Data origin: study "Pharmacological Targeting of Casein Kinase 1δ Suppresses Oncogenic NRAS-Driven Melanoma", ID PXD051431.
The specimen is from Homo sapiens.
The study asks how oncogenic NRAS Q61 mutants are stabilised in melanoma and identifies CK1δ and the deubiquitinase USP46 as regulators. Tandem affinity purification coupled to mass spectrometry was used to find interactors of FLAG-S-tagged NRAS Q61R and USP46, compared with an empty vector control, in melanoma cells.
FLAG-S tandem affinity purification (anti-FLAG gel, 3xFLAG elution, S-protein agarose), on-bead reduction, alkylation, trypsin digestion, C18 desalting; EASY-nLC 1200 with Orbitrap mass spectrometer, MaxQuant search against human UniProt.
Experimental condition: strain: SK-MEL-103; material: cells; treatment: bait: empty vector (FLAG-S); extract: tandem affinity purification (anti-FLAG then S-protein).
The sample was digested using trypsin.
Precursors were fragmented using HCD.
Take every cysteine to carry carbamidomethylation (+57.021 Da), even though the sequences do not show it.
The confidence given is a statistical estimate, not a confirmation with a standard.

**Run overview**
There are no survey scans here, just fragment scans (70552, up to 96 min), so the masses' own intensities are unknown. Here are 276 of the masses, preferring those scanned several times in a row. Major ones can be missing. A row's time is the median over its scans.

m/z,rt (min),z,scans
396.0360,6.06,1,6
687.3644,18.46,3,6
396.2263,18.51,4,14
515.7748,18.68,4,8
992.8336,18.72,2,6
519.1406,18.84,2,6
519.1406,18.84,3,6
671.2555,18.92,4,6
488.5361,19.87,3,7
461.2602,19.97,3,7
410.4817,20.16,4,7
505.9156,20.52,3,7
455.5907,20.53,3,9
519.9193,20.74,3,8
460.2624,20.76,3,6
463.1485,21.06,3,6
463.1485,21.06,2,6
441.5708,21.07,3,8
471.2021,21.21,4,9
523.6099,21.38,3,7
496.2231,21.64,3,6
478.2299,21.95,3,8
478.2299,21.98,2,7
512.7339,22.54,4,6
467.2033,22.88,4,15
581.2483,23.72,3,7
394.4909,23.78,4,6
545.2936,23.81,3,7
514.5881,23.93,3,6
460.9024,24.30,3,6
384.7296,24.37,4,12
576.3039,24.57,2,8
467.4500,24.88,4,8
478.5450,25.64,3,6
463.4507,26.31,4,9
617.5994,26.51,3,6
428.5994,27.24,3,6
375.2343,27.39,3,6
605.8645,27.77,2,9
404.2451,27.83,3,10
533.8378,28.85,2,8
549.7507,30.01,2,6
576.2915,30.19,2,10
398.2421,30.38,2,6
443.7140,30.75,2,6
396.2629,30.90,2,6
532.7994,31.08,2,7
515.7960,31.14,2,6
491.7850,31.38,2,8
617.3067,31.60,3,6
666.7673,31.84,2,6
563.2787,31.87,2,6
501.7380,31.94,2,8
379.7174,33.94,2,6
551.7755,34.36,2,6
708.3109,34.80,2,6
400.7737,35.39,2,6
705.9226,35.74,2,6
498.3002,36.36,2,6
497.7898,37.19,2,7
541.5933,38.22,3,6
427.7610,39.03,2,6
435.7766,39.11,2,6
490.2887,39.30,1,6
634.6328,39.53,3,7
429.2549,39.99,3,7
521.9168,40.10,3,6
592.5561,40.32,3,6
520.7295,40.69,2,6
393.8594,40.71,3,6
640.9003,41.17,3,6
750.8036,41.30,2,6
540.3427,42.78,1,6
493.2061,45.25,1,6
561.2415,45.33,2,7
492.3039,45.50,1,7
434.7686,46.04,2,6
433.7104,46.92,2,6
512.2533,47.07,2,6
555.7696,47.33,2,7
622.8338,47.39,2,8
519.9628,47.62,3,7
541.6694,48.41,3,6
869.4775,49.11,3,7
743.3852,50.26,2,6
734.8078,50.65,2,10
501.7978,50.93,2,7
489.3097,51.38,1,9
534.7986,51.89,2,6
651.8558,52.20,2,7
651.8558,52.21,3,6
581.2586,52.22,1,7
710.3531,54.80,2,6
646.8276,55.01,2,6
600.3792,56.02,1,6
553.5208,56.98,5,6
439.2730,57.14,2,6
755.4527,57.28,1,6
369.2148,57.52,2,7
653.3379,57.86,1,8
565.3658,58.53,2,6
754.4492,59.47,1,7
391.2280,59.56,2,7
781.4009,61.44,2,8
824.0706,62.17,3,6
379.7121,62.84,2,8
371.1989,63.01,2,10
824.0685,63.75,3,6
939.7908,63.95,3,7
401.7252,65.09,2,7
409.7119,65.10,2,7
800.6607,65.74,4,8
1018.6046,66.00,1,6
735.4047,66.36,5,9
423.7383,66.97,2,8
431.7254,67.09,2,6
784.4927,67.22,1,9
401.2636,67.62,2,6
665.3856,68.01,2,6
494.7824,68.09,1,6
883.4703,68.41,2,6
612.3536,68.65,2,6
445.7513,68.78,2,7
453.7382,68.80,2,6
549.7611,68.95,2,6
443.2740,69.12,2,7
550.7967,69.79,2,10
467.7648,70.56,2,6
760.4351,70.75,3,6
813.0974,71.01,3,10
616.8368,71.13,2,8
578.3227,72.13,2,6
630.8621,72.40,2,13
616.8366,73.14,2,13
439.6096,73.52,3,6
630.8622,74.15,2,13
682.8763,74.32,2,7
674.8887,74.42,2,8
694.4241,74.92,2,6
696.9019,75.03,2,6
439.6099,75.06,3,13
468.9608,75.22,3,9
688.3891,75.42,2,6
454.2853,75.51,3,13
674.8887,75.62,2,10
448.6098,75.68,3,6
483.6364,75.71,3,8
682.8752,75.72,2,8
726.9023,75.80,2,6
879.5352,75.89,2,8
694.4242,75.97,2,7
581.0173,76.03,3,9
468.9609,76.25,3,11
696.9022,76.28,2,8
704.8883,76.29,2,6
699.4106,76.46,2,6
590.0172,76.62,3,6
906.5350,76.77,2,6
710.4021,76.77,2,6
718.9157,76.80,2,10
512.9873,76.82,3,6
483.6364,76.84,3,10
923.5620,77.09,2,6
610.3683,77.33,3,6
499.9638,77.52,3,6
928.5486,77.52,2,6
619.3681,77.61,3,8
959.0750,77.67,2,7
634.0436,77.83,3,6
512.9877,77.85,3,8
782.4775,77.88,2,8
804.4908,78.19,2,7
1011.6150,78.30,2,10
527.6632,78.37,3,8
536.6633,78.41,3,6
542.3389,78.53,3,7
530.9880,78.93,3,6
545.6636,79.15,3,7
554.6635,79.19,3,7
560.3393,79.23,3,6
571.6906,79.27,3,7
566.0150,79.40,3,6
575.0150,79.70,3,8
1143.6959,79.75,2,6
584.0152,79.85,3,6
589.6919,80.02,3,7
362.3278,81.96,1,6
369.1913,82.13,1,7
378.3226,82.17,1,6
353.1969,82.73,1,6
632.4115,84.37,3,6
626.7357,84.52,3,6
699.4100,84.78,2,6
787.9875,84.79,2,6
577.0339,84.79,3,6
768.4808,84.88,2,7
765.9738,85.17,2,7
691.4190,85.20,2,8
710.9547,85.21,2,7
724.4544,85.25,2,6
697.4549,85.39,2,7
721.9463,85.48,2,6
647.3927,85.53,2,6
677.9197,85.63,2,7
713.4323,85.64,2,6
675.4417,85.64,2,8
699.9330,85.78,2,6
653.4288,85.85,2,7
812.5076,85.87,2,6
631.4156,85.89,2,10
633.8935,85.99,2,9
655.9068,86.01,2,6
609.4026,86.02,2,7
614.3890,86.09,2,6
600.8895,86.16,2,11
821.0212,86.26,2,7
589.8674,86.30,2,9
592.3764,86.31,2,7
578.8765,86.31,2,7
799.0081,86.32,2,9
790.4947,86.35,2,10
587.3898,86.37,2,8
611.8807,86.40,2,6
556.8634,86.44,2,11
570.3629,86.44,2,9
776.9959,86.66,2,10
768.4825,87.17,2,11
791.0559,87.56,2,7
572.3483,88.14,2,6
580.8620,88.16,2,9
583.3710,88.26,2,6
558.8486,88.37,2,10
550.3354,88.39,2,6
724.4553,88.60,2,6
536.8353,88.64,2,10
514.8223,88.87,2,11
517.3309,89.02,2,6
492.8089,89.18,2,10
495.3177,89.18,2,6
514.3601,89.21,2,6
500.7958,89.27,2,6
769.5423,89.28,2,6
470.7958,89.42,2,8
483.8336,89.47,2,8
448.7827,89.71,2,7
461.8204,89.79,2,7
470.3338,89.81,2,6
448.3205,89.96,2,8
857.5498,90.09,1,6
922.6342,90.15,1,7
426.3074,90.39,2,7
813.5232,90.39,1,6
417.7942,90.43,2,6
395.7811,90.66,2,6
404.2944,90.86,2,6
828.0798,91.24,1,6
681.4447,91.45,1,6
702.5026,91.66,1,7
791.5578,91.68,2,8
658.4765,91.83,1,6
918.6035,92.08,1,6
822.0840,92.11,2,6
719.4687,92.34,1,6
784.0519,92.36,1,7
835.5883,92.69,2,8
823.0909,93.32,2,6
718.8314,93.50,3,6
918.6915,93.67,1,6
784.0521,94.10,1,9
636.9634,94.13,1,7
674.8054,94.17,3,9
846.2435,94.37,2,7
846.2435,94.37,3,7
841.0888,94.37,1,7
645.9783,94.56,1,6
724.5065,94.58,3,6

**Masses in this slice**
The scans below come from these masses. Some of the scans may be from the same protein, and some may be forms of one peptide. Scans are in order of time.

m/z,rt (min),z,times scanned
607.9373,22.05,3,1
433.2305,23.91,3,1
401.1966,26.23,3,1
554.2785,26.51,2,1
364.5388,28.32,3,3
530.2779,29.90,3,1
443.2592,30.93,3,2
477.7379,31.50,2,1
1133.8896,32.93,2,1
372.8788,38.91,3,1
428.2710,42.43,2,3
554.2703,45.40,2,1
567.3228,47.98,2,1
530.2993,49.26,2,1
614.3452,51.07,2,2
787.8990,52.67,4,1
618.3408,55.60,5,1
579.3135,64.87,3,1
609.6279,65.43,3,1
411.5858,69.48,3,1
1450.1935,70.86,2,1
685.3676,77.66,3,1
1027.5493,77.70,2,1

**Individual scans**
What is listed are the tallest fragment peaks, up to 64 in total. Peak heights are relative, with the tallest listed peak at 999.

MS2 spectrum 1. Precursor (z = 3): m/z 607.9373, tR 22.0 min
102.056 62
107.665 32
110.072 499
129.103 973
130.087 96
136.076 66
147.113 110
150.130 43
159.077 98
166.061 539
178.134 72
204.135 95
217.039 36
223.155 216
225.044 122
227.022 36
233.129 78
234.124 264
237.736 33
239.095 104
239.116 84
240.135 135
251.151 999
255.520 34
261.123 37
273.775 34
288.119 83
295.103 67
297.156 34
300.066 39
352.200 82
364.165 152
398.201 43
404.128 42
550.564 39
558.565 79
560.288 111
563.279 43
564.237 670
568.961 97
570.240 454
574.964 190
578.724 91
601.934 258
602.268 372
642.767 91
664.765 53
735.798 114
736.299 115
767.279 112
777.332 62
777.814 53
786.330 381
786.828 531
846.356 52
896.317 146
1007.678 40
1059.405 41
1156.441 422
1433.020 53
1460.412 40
Labelled peaks: [(102.056, "E immonium"), (110.072, "H immonium"), (129.103, "y1-H2O"), (130.087, "y1-NH3"), (136.076, "Y immonium"), (147.113, "y1"), (159.077, "int TG"), (204.135, "y2"), (223.155, "a2"), (233.129, "int PY-CO"), (239.116, "int HT"), (251.151, "b2"), (261.123, "int PY"), (288.119, "int TGE"), (352.200, "b3"), (364.165, "y3"), (570.240, "y14^3"), (578.724, "y9^2"), (601.934, "p-H2O^3"), (602.268, "p-NH3^3"), (642.767, "y10^2"), (735.798, "y12^2"), (736.299, "y12^2 iso1"), (767.279, "y6"), (777.332, "y13-H2O^2"), (777.814, "y13-NH3^2"), (786.330, "y13^2"), (786.828, "y13^2 iso1"), (846.356, "y14-NH3^2"), (896.317, "y7"), (1059.405, "y8"), (1156.441, "y9")]
Best hit: IHTGEKPYECDQCGK
Certainty: 0.30
Other candidates: none of these, 0.70

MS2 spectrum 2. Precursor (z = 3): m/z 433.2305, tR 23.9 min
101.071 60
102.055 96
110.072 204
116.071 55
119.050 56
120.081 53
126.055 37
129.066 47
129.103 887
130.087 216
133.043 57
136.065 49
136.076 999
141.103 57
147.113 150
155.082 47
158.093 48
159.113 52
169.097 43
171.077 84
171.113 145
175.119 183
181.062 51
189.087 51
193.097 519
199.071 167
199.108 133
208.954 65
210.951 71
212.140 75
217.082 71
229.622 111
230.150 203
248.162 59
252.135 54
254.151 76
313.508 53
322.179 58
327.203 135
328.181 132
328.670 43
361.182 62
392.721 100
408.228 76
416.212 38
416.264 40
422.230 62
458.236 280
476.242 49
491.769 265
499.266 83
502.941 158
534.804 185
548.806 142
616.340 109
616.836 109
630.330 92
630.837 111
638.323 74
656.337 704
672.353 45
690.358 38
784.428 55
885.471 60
Labelled peaks: [(102.055, "a1"), (158.093, "y1-NH3"), (175.119, "y1"), (189.087, "a2"), (199.071, "b2-H2O"), (217.082, "b2"), (229.622, "y4^2"), (327.203, "int PTK"), (328.181, "y9^3"), (328.670, "y6^2"), (361.182, "y3"), (392.721, "y7^2"), (458.236, "y4"), (491.769, "y9^2"), (638.323, "y6-H2O"), (656.337, "y6"), (784.428, "y7"), (885.471, "y8")]
Best hit: ESVPTKPTPGER
Certainty: 0.99
Protein: Zinc finger and SCAN domain-containing protein 21 (ZSCAN21, Q9Y5A6)

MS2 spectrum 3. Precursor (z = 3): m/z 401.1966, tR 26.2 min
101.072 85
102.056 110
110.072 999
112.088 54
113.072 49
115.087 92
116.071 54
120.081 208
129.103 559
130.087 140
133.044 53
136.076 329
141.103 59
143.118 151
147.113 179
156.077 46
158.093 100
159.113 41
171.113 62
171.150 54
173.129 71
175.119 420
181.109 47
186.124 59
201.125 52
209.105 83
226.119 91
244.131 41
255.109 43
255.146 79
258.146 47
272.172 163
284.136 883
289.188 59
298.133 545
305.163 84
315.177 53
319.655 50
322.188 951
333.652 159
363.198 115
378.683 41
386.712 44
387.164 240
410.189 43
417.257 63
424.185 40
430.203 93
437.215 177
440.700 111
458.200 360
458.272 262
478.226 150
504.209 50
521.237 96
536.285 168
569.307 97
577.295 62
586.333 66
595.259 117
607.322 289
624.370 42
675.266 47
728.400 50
Labelled peaks: [(110.072, "H immonium"), (112.088, "R-NH3 immonium"), (120.081, "F immonium"), (143.118, "int AV-CO"), (158.093, "y1-NH3"), (171.113, "int AV"), (175.119, "y1"), (181.109, "int AH-CO"), (209.105, "int AH"), (255.109, "b2-NH3"), (298.133, "b5^2"), (305.163, "y2-NH3"), (322.188, "y2"), (333.652, "b6^2"), (387.164, "b3"), (430.203, "a4"), (437.215, "y3"), (440.700, "b8^2"), (458.200, "b4"), (536.285, "y4"), (595.259, "b5"), (607.322, "y5")]
Best hit: DRDAHAVDFR
Certainty: 0.99
Protein: RNA-binding protein 6 (RBM6, P78332)

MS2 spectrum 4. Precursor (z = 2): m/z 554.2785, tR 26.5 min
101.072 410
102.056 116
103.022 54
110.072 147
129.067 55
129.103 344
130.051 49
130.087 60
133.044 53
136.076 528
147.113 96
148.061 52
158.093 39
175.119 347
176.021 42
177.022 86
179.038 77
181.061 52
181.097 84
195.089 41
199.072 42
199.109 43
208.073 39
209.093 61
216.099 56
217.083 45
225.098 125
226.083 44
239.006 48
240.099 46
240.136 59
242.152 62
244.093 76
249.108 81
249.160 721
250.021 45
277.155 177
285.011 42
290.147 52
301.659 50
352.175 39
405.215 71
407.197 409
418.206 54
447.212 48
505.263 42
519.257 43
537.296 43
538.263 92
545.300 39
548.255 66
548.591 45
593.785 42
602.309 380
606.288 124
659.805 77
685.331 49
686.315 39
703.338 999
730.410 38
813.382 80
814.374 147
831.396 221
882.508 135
Labelled peaks: [(101.072, "Q immonium"), (136.076, "Y immonium"), (158.093, "y1-NH3"), (175.119, "y1"), (216.099, "int QD-CO"), (242.152, "int IQ"), (244.093, "int QD"), (249.160, "a2"), (277.155, "b2"), (290.147, "y2"), (352.175, "y6^2"), (405.215, "b3"), (407.197, "y7-H2O^2"), (418.206, "y3"), (519.257, "y4"), (606.288, "y5"), (685.331, "y6-H2O"), (686.315, "y6-NH3"), (703.338, "y6"), (813.382, "y7-H2O"), (814.374, "y7-NH3"), (831.396, "y7")]
Best hit: YIQPSTQDR
Certainty: 0.99
Protein: RNA-binding protein 6 (RBM6, P78332)

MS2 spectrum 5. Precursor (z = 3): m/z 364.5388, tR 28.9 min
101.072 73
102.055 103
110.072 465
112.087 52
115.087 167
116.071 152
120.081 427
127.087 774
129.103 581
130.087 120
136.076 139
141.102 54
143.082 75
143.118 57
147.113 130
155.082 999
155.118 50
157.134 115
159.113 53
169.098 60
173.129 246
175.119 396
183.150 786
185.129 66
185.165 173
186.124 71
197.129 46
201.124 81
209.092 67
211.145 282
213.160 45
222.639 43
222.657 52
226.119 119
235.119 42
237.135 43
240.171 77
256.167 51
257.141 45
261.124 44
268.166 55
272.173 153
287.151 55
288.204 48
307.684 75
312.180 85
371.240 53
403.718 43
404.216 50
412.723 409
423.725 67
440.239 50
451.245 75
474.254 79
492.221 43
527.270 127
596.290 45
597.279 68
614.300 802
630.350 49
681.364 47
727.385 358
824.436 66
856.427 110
Labelled peaks: [(101.072, "Q immonium"), (110.072, "H immonium"), (112.087, "R-NH3 immonium"), (127.087, "a2"), (155.082, "b2"), (173.129, "int LS-CO"), (175.119, "y1"), (183.150, "int PL-CO"), (201.124, "int LS"), (211.145, "int PL"), (240.171, "a3"), (268.166, "b3"), (312.180, "y2"), (403.718, "y7-H2O^2"), (412.723, "y7^2"), (440.239, "y3"), (527.270, "y4"), (596.290, "y5-H2O"), (597.279, "y5-NH3"), (614.300, "y5"), (727.385, "y6"), (824.436, "y7")]
Best hit: GPLPLSSQHR
Certainty: 0.99
Protein: Matrin-3 (MATR3, P43243)

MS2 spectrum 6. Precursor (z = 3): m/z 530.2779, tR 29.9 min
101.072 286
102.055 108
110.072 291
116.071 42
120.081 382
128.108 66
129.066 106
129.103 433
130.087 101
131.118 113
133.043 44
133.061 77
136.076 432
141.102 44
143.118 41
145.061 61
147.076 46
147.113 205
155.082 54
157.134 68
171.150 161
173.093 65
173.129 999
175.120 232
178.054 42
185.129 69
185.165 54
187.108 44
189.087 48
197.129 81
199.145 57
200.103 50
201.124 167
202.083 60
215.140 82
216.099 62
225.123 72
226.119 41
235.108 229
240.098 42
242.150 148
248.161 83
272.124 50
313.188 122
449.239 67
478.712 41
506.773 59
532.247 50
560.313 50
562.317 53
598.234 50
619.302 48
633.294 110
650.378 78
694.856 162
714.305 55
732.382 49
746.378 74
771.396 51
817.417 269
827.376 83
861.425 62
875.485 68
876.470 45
Labelled peaks: [(102.055, "E immonium"), (110.072, "H immonium"), (116.071, "y2-NH3^2"), (129.103, "y1-H2O"), (130.087, "y1-NH3"), (147.113, "y1"), (173.093, "y3-NH3^2"), (173.129, "a2"), (201.124, "b2"), (225.123, "y4^2"), (248.161, "y2"), (449.239, "y4"), (506.773, "y9^2"), (562.317, "y5"), (694.856, "y13^2"), (875.485, "y8")]
Best hit: TVSTTSHEAILSNTK
Certainty: 0.99
Protein: Nuclear factor of activated T-cells, cytoplasmic 1 (NFATC1, O95644)

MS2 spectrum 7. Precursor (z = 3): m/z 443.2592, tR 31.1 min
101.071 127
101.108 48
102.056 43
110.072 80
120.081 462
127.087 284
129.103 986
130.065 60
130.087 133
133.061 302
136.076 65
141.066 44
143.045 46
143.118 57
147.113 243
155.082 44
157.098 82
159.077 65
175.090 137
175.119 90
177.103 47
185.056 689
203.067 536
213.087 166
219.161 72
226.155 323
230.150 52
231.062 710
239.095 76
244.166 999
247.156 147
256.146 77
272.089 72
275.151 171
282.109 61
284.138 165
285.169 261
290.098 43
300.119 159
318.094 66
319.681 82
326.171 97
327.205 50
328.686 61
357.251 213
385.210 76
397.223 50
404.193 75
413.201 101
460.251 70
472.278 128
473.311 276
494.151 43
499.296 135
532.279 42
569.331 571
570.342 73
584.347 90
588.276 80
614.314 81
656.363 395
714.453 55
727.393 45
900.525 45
Labelled peaks: [(101.071, "Q immonium"), (101.108, "K immonium"), (129.103, "y1-H2O"), (130.087, "y1-NH3"), (147.113, "y1"), (175.090, "a2"), (230.150, "y2-H2O"), (473.311, "y4"), (499.296, "y8^2"), (584.347, "y5-NH3"), (614.314, "b5"), (714.453, "y6"), (727.393, "b6"), (900.525, "y7")]
Best hit: AMKPWIQPKTK
Certainty: 0.90
Protein: Alpha-S2-casein (CSN1S2, P02663, Bos taurus), a common contaminant
Probably mixed in: DDSPDLPK (2+, m/z 443.71): b2 231.062, y2 244.166, b3 318.094, y3 357.251, y4 472.278, y5 569.331, y6 656.363

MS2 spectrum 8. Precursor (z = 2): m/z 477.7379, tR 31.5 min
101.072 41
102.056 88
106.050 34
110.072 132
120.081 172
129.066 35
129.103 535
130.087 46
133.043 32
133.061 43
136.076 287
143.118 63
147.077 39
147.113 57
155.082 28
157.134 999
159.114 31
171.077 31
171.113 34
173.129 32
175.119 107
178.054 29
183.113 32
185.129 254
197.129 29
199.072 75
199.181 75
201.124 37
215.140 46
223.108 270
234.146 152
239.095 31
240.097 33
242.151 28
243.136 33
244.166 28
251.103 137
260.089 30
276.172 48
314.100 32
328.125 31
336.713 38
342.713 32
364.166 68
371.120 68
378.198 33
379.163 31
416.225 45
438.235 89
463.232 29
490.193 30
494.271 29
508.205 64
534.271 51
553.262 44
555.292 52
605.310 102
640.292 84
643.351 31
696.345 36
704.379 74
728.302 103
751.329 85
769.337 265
Labelled peaks: [(129.103, "y1-H2O"), (130.087, "y1-NH3"), (133.043, "C(cam) immonium"), (136.076, "Y immonium"), (147.113, "y1"), (223.108, "a2"), (242.151, "int VAA"), (251.103, "b2"), (364.166, "y3"), (463.232, "y4"), (534.271, "y5"), (605.310, "y6"), (704.379, "y7")]
Best hit: SYVAAVCGK
Certainty: 0.90
Protein: Unconventional myosin-Ib (MYO1B, O43795) (or a close relative)

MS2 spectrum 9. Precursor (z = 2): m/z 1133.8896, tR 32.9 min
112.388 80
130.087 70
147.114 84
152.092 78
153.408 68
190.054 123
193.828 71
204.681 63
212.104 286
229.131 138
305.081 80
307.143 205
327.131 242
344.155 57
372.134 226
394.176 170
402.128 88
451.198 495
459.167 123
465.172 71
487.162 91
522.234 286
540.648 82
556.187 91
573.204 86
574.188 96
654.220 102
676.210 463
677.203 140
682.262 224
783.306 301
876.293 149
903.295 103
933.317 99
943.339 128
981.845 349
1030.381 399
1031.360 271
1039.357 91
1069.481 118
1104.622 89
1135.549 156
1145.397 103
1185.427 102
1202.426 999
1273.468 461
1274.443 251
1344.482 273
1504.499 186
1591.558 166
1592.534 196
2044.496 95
Labelled peaks: [(130.087, "y1-NH3"), (147.114, "y1"), (190.054, "b1"), (212.104, "int PN"), (305.081, "b2"), (307.143, "y2"), (327.131, "int DPN"), (372.134, "int PNC"), (394.176, "y3"), (402.128, "b3"), (451.198, "y4"), (459.167, "int PNCS"), (487.162, "int DPNC"), (522.234, "y5"), (573.204, "y10^2"), (676.210, "b5"), (682.262, "y6"), (783.306, "y7"), (876.293, "y16^2"), (933.317, "y17^2"), (943.339, "y8"), (981.845, "y18^2"), (1030.381, "y9"), (1039.357, "y19^2"), (1145.397, "y10"), (1202.426, "y11"), (1273.468, "y12"), (1344.482, "y13"), (1504.499, "y14"), (1591.558, "y15")]
Best hit: [+42.0106]-M[+15.9949]DPNCSCAAGDSCTCAGSCK
Certainty: 0.99
Protein: Metallothionein-2 (MT2A, P02795)

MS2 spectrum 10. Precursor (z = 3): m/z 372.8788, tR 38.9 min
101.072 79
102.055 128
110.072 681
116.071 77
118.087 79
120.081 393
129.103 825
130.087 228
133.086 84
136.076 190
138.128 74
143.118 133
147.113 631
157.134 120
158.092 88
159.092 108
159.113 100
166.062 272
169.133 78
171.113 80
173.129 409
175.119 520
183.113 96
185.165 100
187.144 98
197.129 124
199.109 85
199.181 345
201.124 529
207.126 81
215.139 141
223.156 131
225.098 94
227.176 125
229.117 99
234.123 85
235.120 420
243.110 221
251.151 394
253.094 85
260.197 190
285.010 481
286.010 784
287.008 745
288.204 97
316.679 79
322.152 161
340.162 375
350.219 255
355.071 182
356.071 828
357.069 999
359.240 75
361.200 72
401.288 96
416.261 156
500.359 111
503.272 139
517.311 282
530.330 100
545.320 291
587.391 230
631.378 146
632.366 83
Labelled peaks: [(110.072, "H immonium"), (185.165, "a2"), (225.098, "y2-H2O"), (243.110, "y2"), (322.152, "y3-H2O"), (340.162, "y3"), (350.219, "b3")]
Best hit: VIHLSNLPHS
Certainty: 0.45
Other candidates: none of these, 0.55
Protein: Matrin-3 (MATR3, P43243), if the peptide is right

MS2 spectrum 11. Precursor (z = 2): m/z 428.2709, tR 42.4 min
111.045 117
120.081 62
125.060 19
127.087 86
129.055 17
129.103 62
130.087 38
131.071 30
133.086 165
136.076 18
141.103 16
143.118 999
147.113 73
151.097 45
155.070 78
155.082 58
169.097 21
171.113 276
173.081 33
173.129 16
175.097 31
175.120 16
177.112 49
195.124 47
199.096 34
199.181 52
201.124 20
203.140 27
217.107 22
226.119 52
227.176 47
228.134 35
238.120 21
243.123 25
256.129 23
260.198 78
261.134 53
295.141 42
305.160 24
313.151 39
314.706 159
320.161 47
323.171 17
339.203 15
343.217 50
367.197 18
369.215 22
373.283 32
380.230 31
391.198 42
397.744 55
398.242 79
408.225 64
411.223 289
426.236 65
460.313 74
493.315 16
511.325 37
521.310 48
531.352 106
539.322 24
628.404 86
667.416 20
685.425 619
Labelled peaks: [(127.087, "int GP-CO"), (129.103, "y1-H2O"), (130.087, "y1-NH3"), (141.103, "int PA-CO"), (143.118, "a2"), (147.113, "y1"), (155.082, "int GP"), (169.097, "int PA"), (171.113, "b2"), (173.129, "int SI-CO"), (199.181, "int IL-CO"), (201.124, "int SI"), (226.119, "int GPA"), (227.176, "int IL"), (228.134, "b3"), (238.120, "int PAS-H2O"), (256.129, "int PAS"), (260.198, "y2"), (313.151, "int GPAS"), (314.706, "y6^2"), (343.217, "y7^2"), (369.215, "int PASI"), (373.283, "y3"), (460.313, "y4"), (531.352, "y5"), (628.404, "y6"), (667.416, "y7-H2O"), (685.425, "y7")]
Best hit: AVGPASILK
Certainty: 0.99
Protein: Zinc finger Ran-binding domain-containing protein 2 (ZRANB2, O95218)

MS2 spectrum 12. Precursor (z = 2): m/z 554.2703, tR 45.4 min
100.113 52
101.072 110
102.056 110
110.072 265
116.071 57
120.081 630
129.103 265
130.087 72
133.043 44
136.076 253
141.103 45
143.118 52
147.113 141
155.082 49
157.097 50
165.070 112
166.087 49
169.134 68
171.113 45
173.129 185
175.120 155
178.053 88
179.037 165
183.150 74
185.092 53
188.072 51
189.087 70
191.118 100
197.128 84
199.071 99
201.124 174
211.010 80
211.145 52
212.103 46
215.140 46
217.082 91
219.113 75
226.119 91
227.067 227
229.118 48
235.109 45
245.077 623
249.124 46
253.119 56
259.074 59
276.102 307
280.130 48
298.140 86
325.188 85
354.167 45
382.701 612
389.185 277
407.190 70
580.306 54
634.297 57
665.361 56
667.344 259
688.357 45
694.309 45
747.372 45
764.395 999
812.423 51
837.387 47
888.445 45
Labelled peaks: [(102.056, "a1"), (136.076, "Y immonium"), (217.082, "a2"), (227.067, "b2-H2O"), (245.077, "b2"), (382.701, "y6^2"), (407.190, "b7^2"), (580.306, "y4"), (667.344, "y5"), (747.372, "y6-NH3"), (764.395, "y6")]
Best hit: EDVPSERYL
Certainty: 0.99
Protein: Alpha-S1-casein (CSN1S1, P02662, Bos taurus), a common contaminant

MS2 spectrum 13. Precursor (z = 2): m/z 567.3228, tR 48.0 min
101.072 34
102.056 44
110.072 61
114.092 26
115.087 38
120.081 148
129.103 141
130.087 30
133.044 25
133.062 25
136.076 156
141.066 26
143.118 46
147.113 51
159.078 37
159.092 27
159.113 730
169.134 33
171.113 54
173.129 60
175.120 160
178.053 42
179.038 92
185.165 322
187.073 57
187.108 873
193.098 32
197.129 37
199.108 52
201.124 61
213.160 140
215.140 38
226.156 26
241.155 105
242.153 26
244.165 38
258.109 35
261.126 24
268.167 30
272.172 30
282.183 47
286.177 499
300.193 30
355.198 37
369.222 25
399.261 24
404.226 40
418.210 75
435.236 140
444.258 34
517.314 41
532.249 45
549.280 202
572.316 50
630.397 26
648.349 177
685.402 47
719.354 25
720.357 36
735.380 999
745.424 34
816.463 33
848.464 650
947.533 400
Labelled peaks: [(136.076, "Y immonium"), (159.113, "a2"), (173.129, "int IS-CO"), (175.120, "y1"), (185.165, "int VI-CO"), (187.108, "b2"), (201.124, "int IS"), (213.160, "int VI"), (261.126, "int PY"), (268.167, "b3-H2O"), (282.183, "int VIS-H2O"), (286.177, "b3"), (300.193, "int VIS"), (399.261, "b4"), (418.210, "y3-NH3"), (435.236, "y3"), (532.249, "y4-NH3"), (549.280, "y4"), (648.349, "y5"), (735.380, "y6"), (848.464, "y7"), (947.533, "y8")]
Best hit: SVVISVNPYR
Certainty: 0.99
Protein: Unconventional myosin-Ib (MYO1B, O43795)

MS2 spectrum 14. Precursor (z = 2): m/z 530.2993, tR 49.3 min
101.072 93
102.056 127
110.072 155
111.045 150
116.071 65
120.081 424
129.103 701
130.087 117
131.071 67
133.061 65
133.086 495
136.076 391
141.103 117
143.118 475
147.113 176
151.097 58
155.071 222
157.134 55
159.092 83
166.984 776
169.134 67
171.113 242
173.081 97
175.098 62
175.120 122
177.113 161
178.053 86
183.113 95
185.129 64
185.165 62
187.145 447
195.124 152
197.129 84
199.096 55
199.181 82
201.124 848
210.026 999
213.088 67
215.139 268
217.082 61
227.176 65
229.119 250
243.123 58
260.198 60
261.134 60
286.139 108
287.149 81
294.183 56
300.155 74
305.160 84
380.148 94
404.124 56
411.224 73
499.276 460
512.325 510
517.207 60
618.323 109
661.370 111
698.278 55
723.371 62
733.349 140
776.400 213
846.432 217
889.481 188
Labelled peaks: [(129.103, "y1-H2O"), (130.087, "y1-NH3"), (143.118, "a2"), (147.113, "y1"), (171.113, "b2"), (260.198, "y2"), (661.370, "y6"), (776.400, "y7"), (889.481, "y8")]
Best hit: AVIDCAGILK
Certainty: 0.90
Protein: Nuclear factor of activated T-cells, cytoplasmic 1 (NFATC1, O95644)

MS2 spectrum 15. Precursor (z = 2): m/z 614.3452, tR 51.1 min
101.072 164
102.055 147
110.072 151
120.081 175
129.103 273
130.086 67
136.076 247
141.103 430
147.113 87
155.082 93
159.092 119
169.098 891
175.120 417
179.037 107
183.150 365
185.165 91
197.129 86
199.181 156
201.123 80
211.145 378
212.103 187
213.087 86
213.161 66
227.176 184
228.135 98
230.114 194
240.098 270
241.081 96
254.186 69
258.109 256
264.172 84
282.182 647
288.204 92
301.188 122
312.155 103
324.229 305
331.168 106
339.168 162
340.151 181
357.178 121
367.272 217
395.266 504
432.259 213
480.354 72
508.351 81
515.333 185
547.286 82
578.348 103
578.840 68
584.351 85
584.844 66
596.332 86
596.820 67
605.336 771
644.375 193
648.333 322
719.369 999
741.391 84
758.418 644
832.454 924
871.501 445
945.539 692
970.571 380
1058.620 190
Labelled peaks: [(101.072, "a1"), (102.055, "E immonium"), (175.120, "y1"), (230.114, "a2"), (240.098, "b2-H2O"), (241.081, "b2-NH3"), (258.109, "b2"), (288.204, "y2"), (339.168, "b3-H2O"), (340.151, "b3-NH3"), (357.178, "b3"), (515.333, "y4"), (605.336, "p-H2O^2"), (644.375, "y5"), (741.391, "y6-NH3"), (758.418, "y6"), (871.501, "y7"), (970.571, "y8")]
Best hit: QEVLNENLLR
Certainty: 0.99
Protein: Alpha-S1-casein (CSN1S1, P02662, Bos taurus), a common contaminant

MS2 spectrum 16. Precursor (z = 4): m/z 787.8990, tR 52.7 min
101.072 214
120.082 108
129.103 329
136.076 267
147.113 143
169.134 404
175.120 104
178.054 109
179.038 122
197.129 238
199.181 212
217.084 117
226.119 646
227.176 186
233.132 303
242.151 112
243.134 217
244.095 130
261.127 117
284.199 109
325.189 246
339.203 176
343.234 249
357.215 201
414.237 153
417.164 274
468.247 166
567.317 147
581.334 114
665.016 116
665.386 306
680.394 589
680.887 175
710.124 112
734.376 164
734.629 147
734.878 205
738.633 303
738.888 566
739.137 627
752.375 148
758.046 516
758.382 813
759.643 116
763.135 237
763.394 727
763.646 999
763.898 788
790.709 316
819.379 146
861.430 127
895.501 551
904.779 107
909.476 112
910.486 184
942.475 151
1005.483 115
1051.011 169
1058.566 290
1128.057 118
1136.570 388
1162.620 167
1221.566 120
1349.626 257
Labelled peaks: [(101.072, "Q immonium"), (129.103, "y1-H2O"), (147.113, "y1"), (169.134, "a2"), (197.129, "b2"), (325.189, "b3"), (339.203, "int PQL"), (417.164, "int SAEE"), (468.247, "int PQLE"), (567.317, "b5"), (581.334, "int PQLEI"), (680.394, "b6"), (763.135, "y26^4"), (763.394, "p-H3PO4^4"), (763.646, "p-H3PO4^4 iso1"), (763.898, "p-H3PO4^4 iso2"), (790.709, "y20^3"), (861.430, "y22^3"), (910.486, "y8"), (1136.570, "y20-H3PO4^2")]
Best hit: VPQLEIVPNSAEERLHS[+79.9663]MKEGIHAQQK
Certainty: 0.45
Other candidates: VPQLEIVPNS[+79.9663]AEERLHSMKEGIHAQQK, 0.30; none of these, 0.25
The peaks do not settle the modification site.
Protein: Alpha-S1-casein (CSN1S1, P02662, Bos taurus), a common contaminant, if the peptide is right

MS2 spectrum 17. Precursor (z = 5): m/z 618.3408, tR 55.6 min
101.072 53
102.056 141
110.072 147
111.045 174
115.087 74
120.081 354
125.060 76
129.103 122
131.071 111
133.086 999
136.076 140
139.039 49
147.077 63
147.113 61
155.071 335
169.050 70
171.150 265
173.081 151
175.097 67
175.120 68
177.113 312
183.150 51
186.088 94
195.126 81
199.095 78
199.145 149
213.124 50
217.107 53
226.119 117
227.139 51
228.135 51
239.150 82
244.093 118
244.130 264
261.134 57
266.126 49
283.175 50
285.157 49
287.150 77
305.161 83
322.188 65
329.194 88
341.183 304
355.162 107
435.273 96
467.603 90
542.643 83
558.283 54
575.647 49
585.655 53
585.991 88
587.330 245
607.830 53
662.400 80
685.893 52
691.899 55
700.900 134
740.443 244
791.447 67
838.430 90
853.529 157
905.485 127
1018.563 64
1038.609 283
Labelled peaks: none
Best hit: no confident match

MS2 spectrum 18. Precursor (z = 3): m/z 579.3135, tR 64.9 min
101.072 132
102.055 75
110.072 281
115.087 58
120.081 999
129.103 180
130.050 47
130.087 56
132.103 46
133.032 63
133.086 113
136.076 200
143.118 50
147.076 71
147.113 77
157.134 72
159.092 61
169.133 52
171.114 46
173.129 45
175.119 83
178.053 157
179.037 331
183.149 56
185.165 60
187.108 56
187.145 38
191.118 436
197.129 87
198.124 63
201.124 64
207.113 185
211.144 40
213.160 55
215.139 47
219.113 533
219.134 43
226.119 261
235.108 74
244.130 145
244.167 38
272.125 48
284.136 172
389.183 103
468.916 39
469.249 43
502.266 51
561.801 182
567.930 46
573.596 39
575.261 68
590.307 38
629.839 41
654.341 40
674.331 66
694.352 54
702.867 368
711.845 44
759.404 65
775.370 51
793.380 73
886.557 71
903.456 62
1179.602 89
Labelled peaks: [(101.072, "Q immonium"), (110.072, "H immonium"), (120.081, "F immonium"), (130.050, "y1-NH3"), (136.076, "Y immonium"), (147.076, "y1"), (173.129, "int TV-CO"), (183.149, "int LP-CO"), (191.118, "a2"), (198.124, "int PQ-CO"), (201.124, "int TV"), (211.144, "int LP"), (219.113, "b2"), (226.119, "int PQ"), (284.136, "y2"), (389.183, "int PQY"), (468.916, "y11^3"), (469.249, "y11^3 iso1"), (502.266, "int LPQY"), (575.261, "y4"), (590.307, "y9^2"), (654.341, "y10^2"), (674.331, "y5"), (694.352, "y11-NH3^2"), (702.867, "y11^2"), (759.404, "y12^2"), (775.370, "y6"), (903.456, "y7"), (1179.602, "y9")]
Best hit: FALPQYLKTVYQHQ
Certainty: 0.99
Protein: Alpha-S2-casein (CSN1S2, P02663, Bos taurus), a common contaminant

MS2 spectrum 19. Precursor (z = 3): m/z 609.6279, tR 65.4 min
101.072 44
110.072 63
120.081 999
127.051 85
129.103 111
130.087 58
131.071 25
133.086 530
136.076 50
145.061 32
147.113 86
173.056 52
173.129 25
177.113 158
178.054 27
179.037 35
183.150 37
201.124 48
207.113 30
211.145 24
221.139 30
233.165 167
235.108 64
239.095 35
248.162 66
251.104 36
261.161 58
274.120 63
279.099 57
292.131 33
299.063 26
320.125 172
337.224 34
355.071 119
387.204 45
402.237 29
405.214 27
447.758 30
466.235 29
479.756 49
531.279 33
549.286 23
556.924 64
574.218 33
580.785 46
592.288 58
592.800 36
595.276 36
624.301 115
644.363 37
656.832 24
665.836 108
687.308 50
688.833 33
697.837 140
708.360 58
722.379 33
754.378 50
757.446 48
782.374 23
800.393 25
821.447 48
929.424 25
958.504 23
Labelled peaks: [(110.072, "H immonium"), (120.081, "F immonium"), (129.103, "y1-H2O"), (130.087, "y1-NH3"), (145.061, "a2"), (147.113, "y1"), (173.056, "b2"), (207.113, "int FS-CO"), (233.165, "int FL-CO"), (235.108, "int FS"), (248.162, "y2"), (261.161, "int FL"), (292.131, "a3"), (320.125, "b3"), (402.237, "y4-CH4SO"), (447.758, "y8-CH4SO^2"), (466.235, "y4"), (479.756, "y8^2"), (531.279, "y5-CH4SO"), (580.785, "y10^2"), (595.276, "y5"), (624.301, "y11^2"), (644.363, "y6-CH4SO"), (665.836, "y12-CH4SO^2"), (688.833, "y12-H2O^2"), (697.837, "y12^2"), (708.360, "y6"), (722.379, "y13-CH4SO^2"), (754.378, "y13^2"), (757.446, "y7-CH4SO"), (821.447, "y7"), (958.504, "y8")]
Best hit: GDFLFSSDHLIEM[+15.9949]ATK
Certainty: 0.99
Protein: Unconventional myosin-Ib (MYO1B, O43795)

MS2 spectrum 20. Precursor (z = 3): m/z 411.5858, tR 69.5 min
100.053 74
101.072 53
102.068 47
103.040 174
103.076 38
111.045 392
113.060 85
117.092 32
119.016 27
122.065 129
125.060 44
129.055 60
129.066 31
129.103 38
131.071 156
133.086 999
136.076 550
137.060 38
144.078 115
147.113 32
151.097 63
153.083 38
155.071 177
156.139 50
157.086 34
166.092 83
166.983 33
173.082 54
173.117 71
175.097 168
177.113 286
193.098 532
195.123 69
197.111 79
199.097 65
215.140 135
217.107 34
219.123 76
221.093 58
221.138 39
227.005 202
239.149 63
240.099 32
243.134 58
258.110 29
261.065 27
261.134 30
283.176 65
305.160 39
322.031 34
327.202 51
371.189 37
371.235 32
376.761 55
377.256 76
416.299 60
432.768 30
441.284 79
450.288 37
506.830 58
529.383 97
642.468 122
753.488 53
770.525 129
Labelled peaks: [(101.072, "Q immonium"), (129.103, "y1-H2O"), (136.076, "Y immonium"), (147.113, "y1"), (193.098, "a2"), (221.093, "b2"), (377.256, "y6-NH3^2"), (416.299, "y3"), (441.284, "y7-H2O^2"), (450.288, "y7^2"), (506.830, "y8^2"), (529.383, "y4"), (642.468, "y5"), (770.525, "y6")]
Best hit: GYLEQLLRLK
Certainty: 0.98
Protein: Alpha-S1-casein (CSN1S1, P02662, Bos taurus), a common contaminant

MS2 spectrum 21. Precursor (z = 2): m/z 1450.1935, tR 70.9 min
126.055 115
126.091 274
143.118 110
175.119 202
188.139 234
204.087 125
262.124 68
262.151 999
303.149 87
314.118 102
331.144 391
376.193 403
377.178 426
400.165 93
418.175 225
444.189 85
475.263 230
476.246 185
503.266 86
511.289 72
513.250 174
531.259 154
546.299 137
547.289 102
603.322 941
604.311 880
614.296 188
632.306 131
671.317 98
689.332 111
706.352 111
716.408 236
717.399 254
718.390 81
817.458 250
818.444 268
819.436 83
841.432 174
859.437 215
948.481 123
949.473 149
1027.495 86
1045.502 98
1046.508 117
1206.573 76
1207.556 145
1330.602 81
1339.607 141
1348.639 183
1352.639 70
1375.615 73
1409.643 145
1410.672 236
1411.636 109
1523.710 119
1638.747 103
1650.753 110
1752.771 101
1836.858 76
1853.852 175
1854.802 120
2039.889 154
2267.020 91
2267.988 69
Labelled peaks: [(175.119, "y1"), (475.263, "y4"), (513.250, "b4"), (603.322, "y5"), (716.408, "y6"), (1409.643, "b11"), (1523.710, "b13"), (1638.747, "b14")]
Best hit: DHLFFVM[+15.9949]EFLNGGDLMYHIQDKGR isolated at M+1
Certainty: 0.35
Other candidates: DHLFFVM[+15.9949]EFLNGGDLMYHIQ[+0.9840]DKGR, 0.20; DHLFFVM[+15.9949]EFLN[+0.9840]GGDLMYHIQDKGR, 0.10; none of these, 0.35
Protein: Protein kinase C delta type (PRKCD, Q05655), if the peptide is right

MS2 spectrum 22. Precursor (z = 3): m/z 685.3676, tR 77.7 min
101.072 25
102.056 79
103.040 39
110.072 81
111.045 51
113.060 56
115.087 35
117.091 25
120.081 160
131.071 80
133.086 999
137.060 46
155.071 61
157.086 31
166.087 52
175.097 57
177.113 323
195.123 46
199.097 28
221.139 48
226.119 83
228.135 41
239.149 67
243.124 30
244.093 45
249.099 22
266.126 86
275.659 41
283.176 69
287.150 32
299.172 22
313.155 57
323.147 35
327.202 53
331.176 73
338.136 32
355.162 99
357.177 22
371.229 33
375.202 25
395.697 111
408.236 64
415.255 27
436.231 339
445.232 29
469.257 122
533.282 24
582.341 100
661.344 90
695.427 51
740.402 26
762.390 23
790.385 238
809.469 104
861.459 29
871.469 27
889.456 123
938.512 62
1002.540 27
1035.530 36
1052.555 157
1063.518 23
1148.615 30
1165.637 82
Labelled peaks: [(101.072, "Q immonium"), (102.056, "E immonium"), (110.072, "H immonium"), (120.081, "F immonium"), (166.087, "y1"), (226.119, "int PQ"), (228.135, "int LN"), (244.093, "int NE"), (249.099, "b2-NH3"), (266.126, "b2"), (299.172, "int QGL"), (313.155, "y2"), (323.147, "b3"), (327.202, "int VLN"), (331.176, "b6^2"), (355.162, "int PQE"), (357.177, "int QEV"), (395.697, "b7^2"), (408.236, "a4"), (436.231, "b4"), (445.232, "b8^2"), (469.257, "y3"), (533.282, "b5"), (582.341, "y4"), (661.344, "b6"), (695.427, "y5"), (762.390, "a7"), (790.385, "b7"), (809.469, "y6"), (861.459, "a8"), (871.469, "b15^2"), (889.456, "b8"), (938.512, "y7"), (1002.540, "b9"), (1035.530, "y8-NH3"), (1052.555, "y8"), (1148.615, "y9-NH3"), (1165.637, "y9")]
Best hit: HQGLPQEVLNENLLRFF
Certainty: 0.99
Protein: Alpha-S1-casein (CSN1S1, P02662, Bos taurus), a common contaminant

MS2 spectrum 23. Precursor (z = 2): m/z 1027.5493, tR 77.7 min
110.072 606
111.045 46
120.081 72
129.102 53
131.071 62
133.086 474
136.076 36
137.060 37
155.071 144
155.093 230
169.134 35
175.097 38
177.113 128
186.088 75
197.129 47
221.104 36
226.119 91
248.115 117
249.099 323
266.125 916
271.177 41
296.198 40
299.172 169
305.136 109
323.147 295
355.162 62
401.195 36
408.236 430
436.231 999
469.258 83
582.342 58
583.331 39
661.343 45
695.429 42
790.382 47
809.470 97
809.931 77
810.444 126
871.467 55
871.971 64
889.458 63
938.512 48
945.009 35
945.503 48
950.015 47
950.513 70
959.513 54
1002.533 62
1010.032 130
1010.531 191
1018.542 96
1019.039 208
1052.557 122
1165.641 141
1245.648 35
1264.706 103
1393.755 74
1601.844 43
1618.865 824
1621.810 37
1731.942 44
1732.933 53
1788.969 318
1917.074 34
Same neutral mass as scan 22, in a different charge state and at about the same time. Shared peaks include that scan's b15^2, y3, y4, y5, y6, y7, y8 and y9.
Labelled peaks: [(110.072, "H immonium"), (120.081, "F immonium"), (186.088, "int QG"), (226.119, "int PQ"), (248.115, "b2-H2O"), (249.099, "b2-NH3"), (266.125, "b2"), (299.172, "int QGL"), (305.136, "b3-H2O"), (323.147, "b3"), (355.162, "int PQE"), (408.236, "a4"), (436.231, "b4"), (469.258, "y3"), (582.342, "y4"), (583.331, "y9^2"), (661.343, "b6"), (695.429, "y5"), (790.382, "b7"), (809.470, "y6"), (809.931, "y13^2"), (871.467, "b15^2"), (871.971, "b15^2 iso1"), (889.458, "b8"), (938.512, "y7"), (945.009, "b16^2"), (945.503, "b16^2 iso1"), (950.015, "y16-H2O^2"), (950.513, "y16-NH3^2"), (1002.533, "b9"), (1018.542, "p-H2O^2"), (1019.039, "p-NH3^2"), (1052.557, "y8"), (1165.641, "y9"), (1264.706, "y10"), (1393.755, "y11"), (1601.844, "y13-NH3"), (1618.865, "y13"), (1731.942, "y14"), (1732.933, "y14 iso1"), (1788.969, "y15")]
Best hit: HQGLPQEVLNENLLRFF
Certainty: 0.99
Protein: Alpha-S1-casein (CSN1S1, P02662, Bos taurus), a common contaminant

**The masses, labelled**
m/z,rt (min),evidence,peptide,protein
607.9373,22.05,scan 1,IHTGEKPYECDQCGK (only a guess),-
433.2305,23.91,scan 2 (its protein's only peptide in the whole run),ESVPTKPTPGER,ZSCAN21 (rests on one peptide)
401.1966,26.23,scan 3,DRDAHAVDFR,RBM6
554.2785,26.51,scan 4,YIQPSTQDR,RBM6
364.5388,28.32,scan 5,GPLPLSSQHR,MATR3
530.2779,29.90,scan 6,TVSTTSHEAILSNTK,NFATC1
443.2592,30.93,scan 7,AMKPWIQPKTK,"CSN1S2 of Bos taurus, a contaminant"
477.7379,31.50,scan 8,SYVAAVCGK,MYO1B (or a close relative)
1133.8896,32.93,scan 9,[+42.0106]-M[+15.9949]DPNCSCAAGDSCTCAGSCK,MT2A
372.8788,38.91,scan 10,VIHLSNLPHS (only a guess),"MATR3, if the peptide is right"
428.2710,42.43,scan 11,AVGPASILK,ZRANB2
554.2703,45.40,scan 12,EDVPSERYL,"CSN1S1 of Bos taurus, a contaminant"
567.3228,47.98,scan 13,SVVISVNPYR,MYO1B
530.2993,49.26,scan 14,AVIDCAGILK,NFATC1
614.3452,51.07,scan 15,QEVLNENLLR,"CSN1S1 of Bos taurus, a contaminant"
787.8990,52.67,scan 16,VPQLEIVPNSAEERLHS[+79.9663]MKEGIHAQQK (only a guess),"CSN1S1 of Bos taurus, a contaminant, if the peptide is right"
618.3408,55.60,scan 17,unknown,-
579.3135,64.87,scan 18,FALPQYLKTVYQHQ,"CSN1S2 of Bos taurus, a contaminant"
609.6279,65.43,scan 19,GDFLFSSDHLIEM[+15.9949]ATK,MYO1B
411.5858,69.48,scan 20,GYLEQLLRLK,"CSN1S1 of Bos taurus, a contaminant"
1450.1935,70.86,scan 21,DHLFFVM[+15.9949]EFLNGGDLMYHIQDKGR isolated at M+1 (only a guess),"PRKCD, if the peptide is right"
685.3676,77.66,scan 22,HQGLPQEVLNENLLRFF,"CSN1S1 of Bos taurus, a contaminant"
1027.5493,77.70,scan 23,HQGLPQEVLNENLLRFF,"CSN1S1 of Bos taurus, a contaminant"

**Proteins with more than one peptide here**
- Scans 3 and 4: 2 peptides of RNA-binding protein 6 (RBM6, P78332). These scans cover residues 157-166 and 295-303 of its 1123 residues.
- Scans 6 and 14: 2 peptides of Nuclear factor of activated T-cells, cytoplasmic 1 (NFATC1, O95644). These scans cover residues 501-515 and 529-538 of its 943 residues.
- Scans 7 and 18: 2 peptides of Alpha-S2-casein (CSN1S2, P02663, Bos taurus), a common contaminant. These scans cover residues 189-202 and 204-214 of its 222 residues.
- Scans 8, 13 and 19: 3 peptides of Unconventional myosin-Ib (MYO1B, O43795). These scans cover residues 50-59, 123-131 and 1061-1076 of its 1136 residues. 1 of the peptides could also come from a close relative.
- Scans 12, 15, 20, 22 and 23: 4 peptides of Alpha-S1-casein (CSN1S1, P02662, Bos taurus), a common contaminant. These scans cover residues 23-39 and 99-117 of its 214 residues. Scan 16 may belong here too.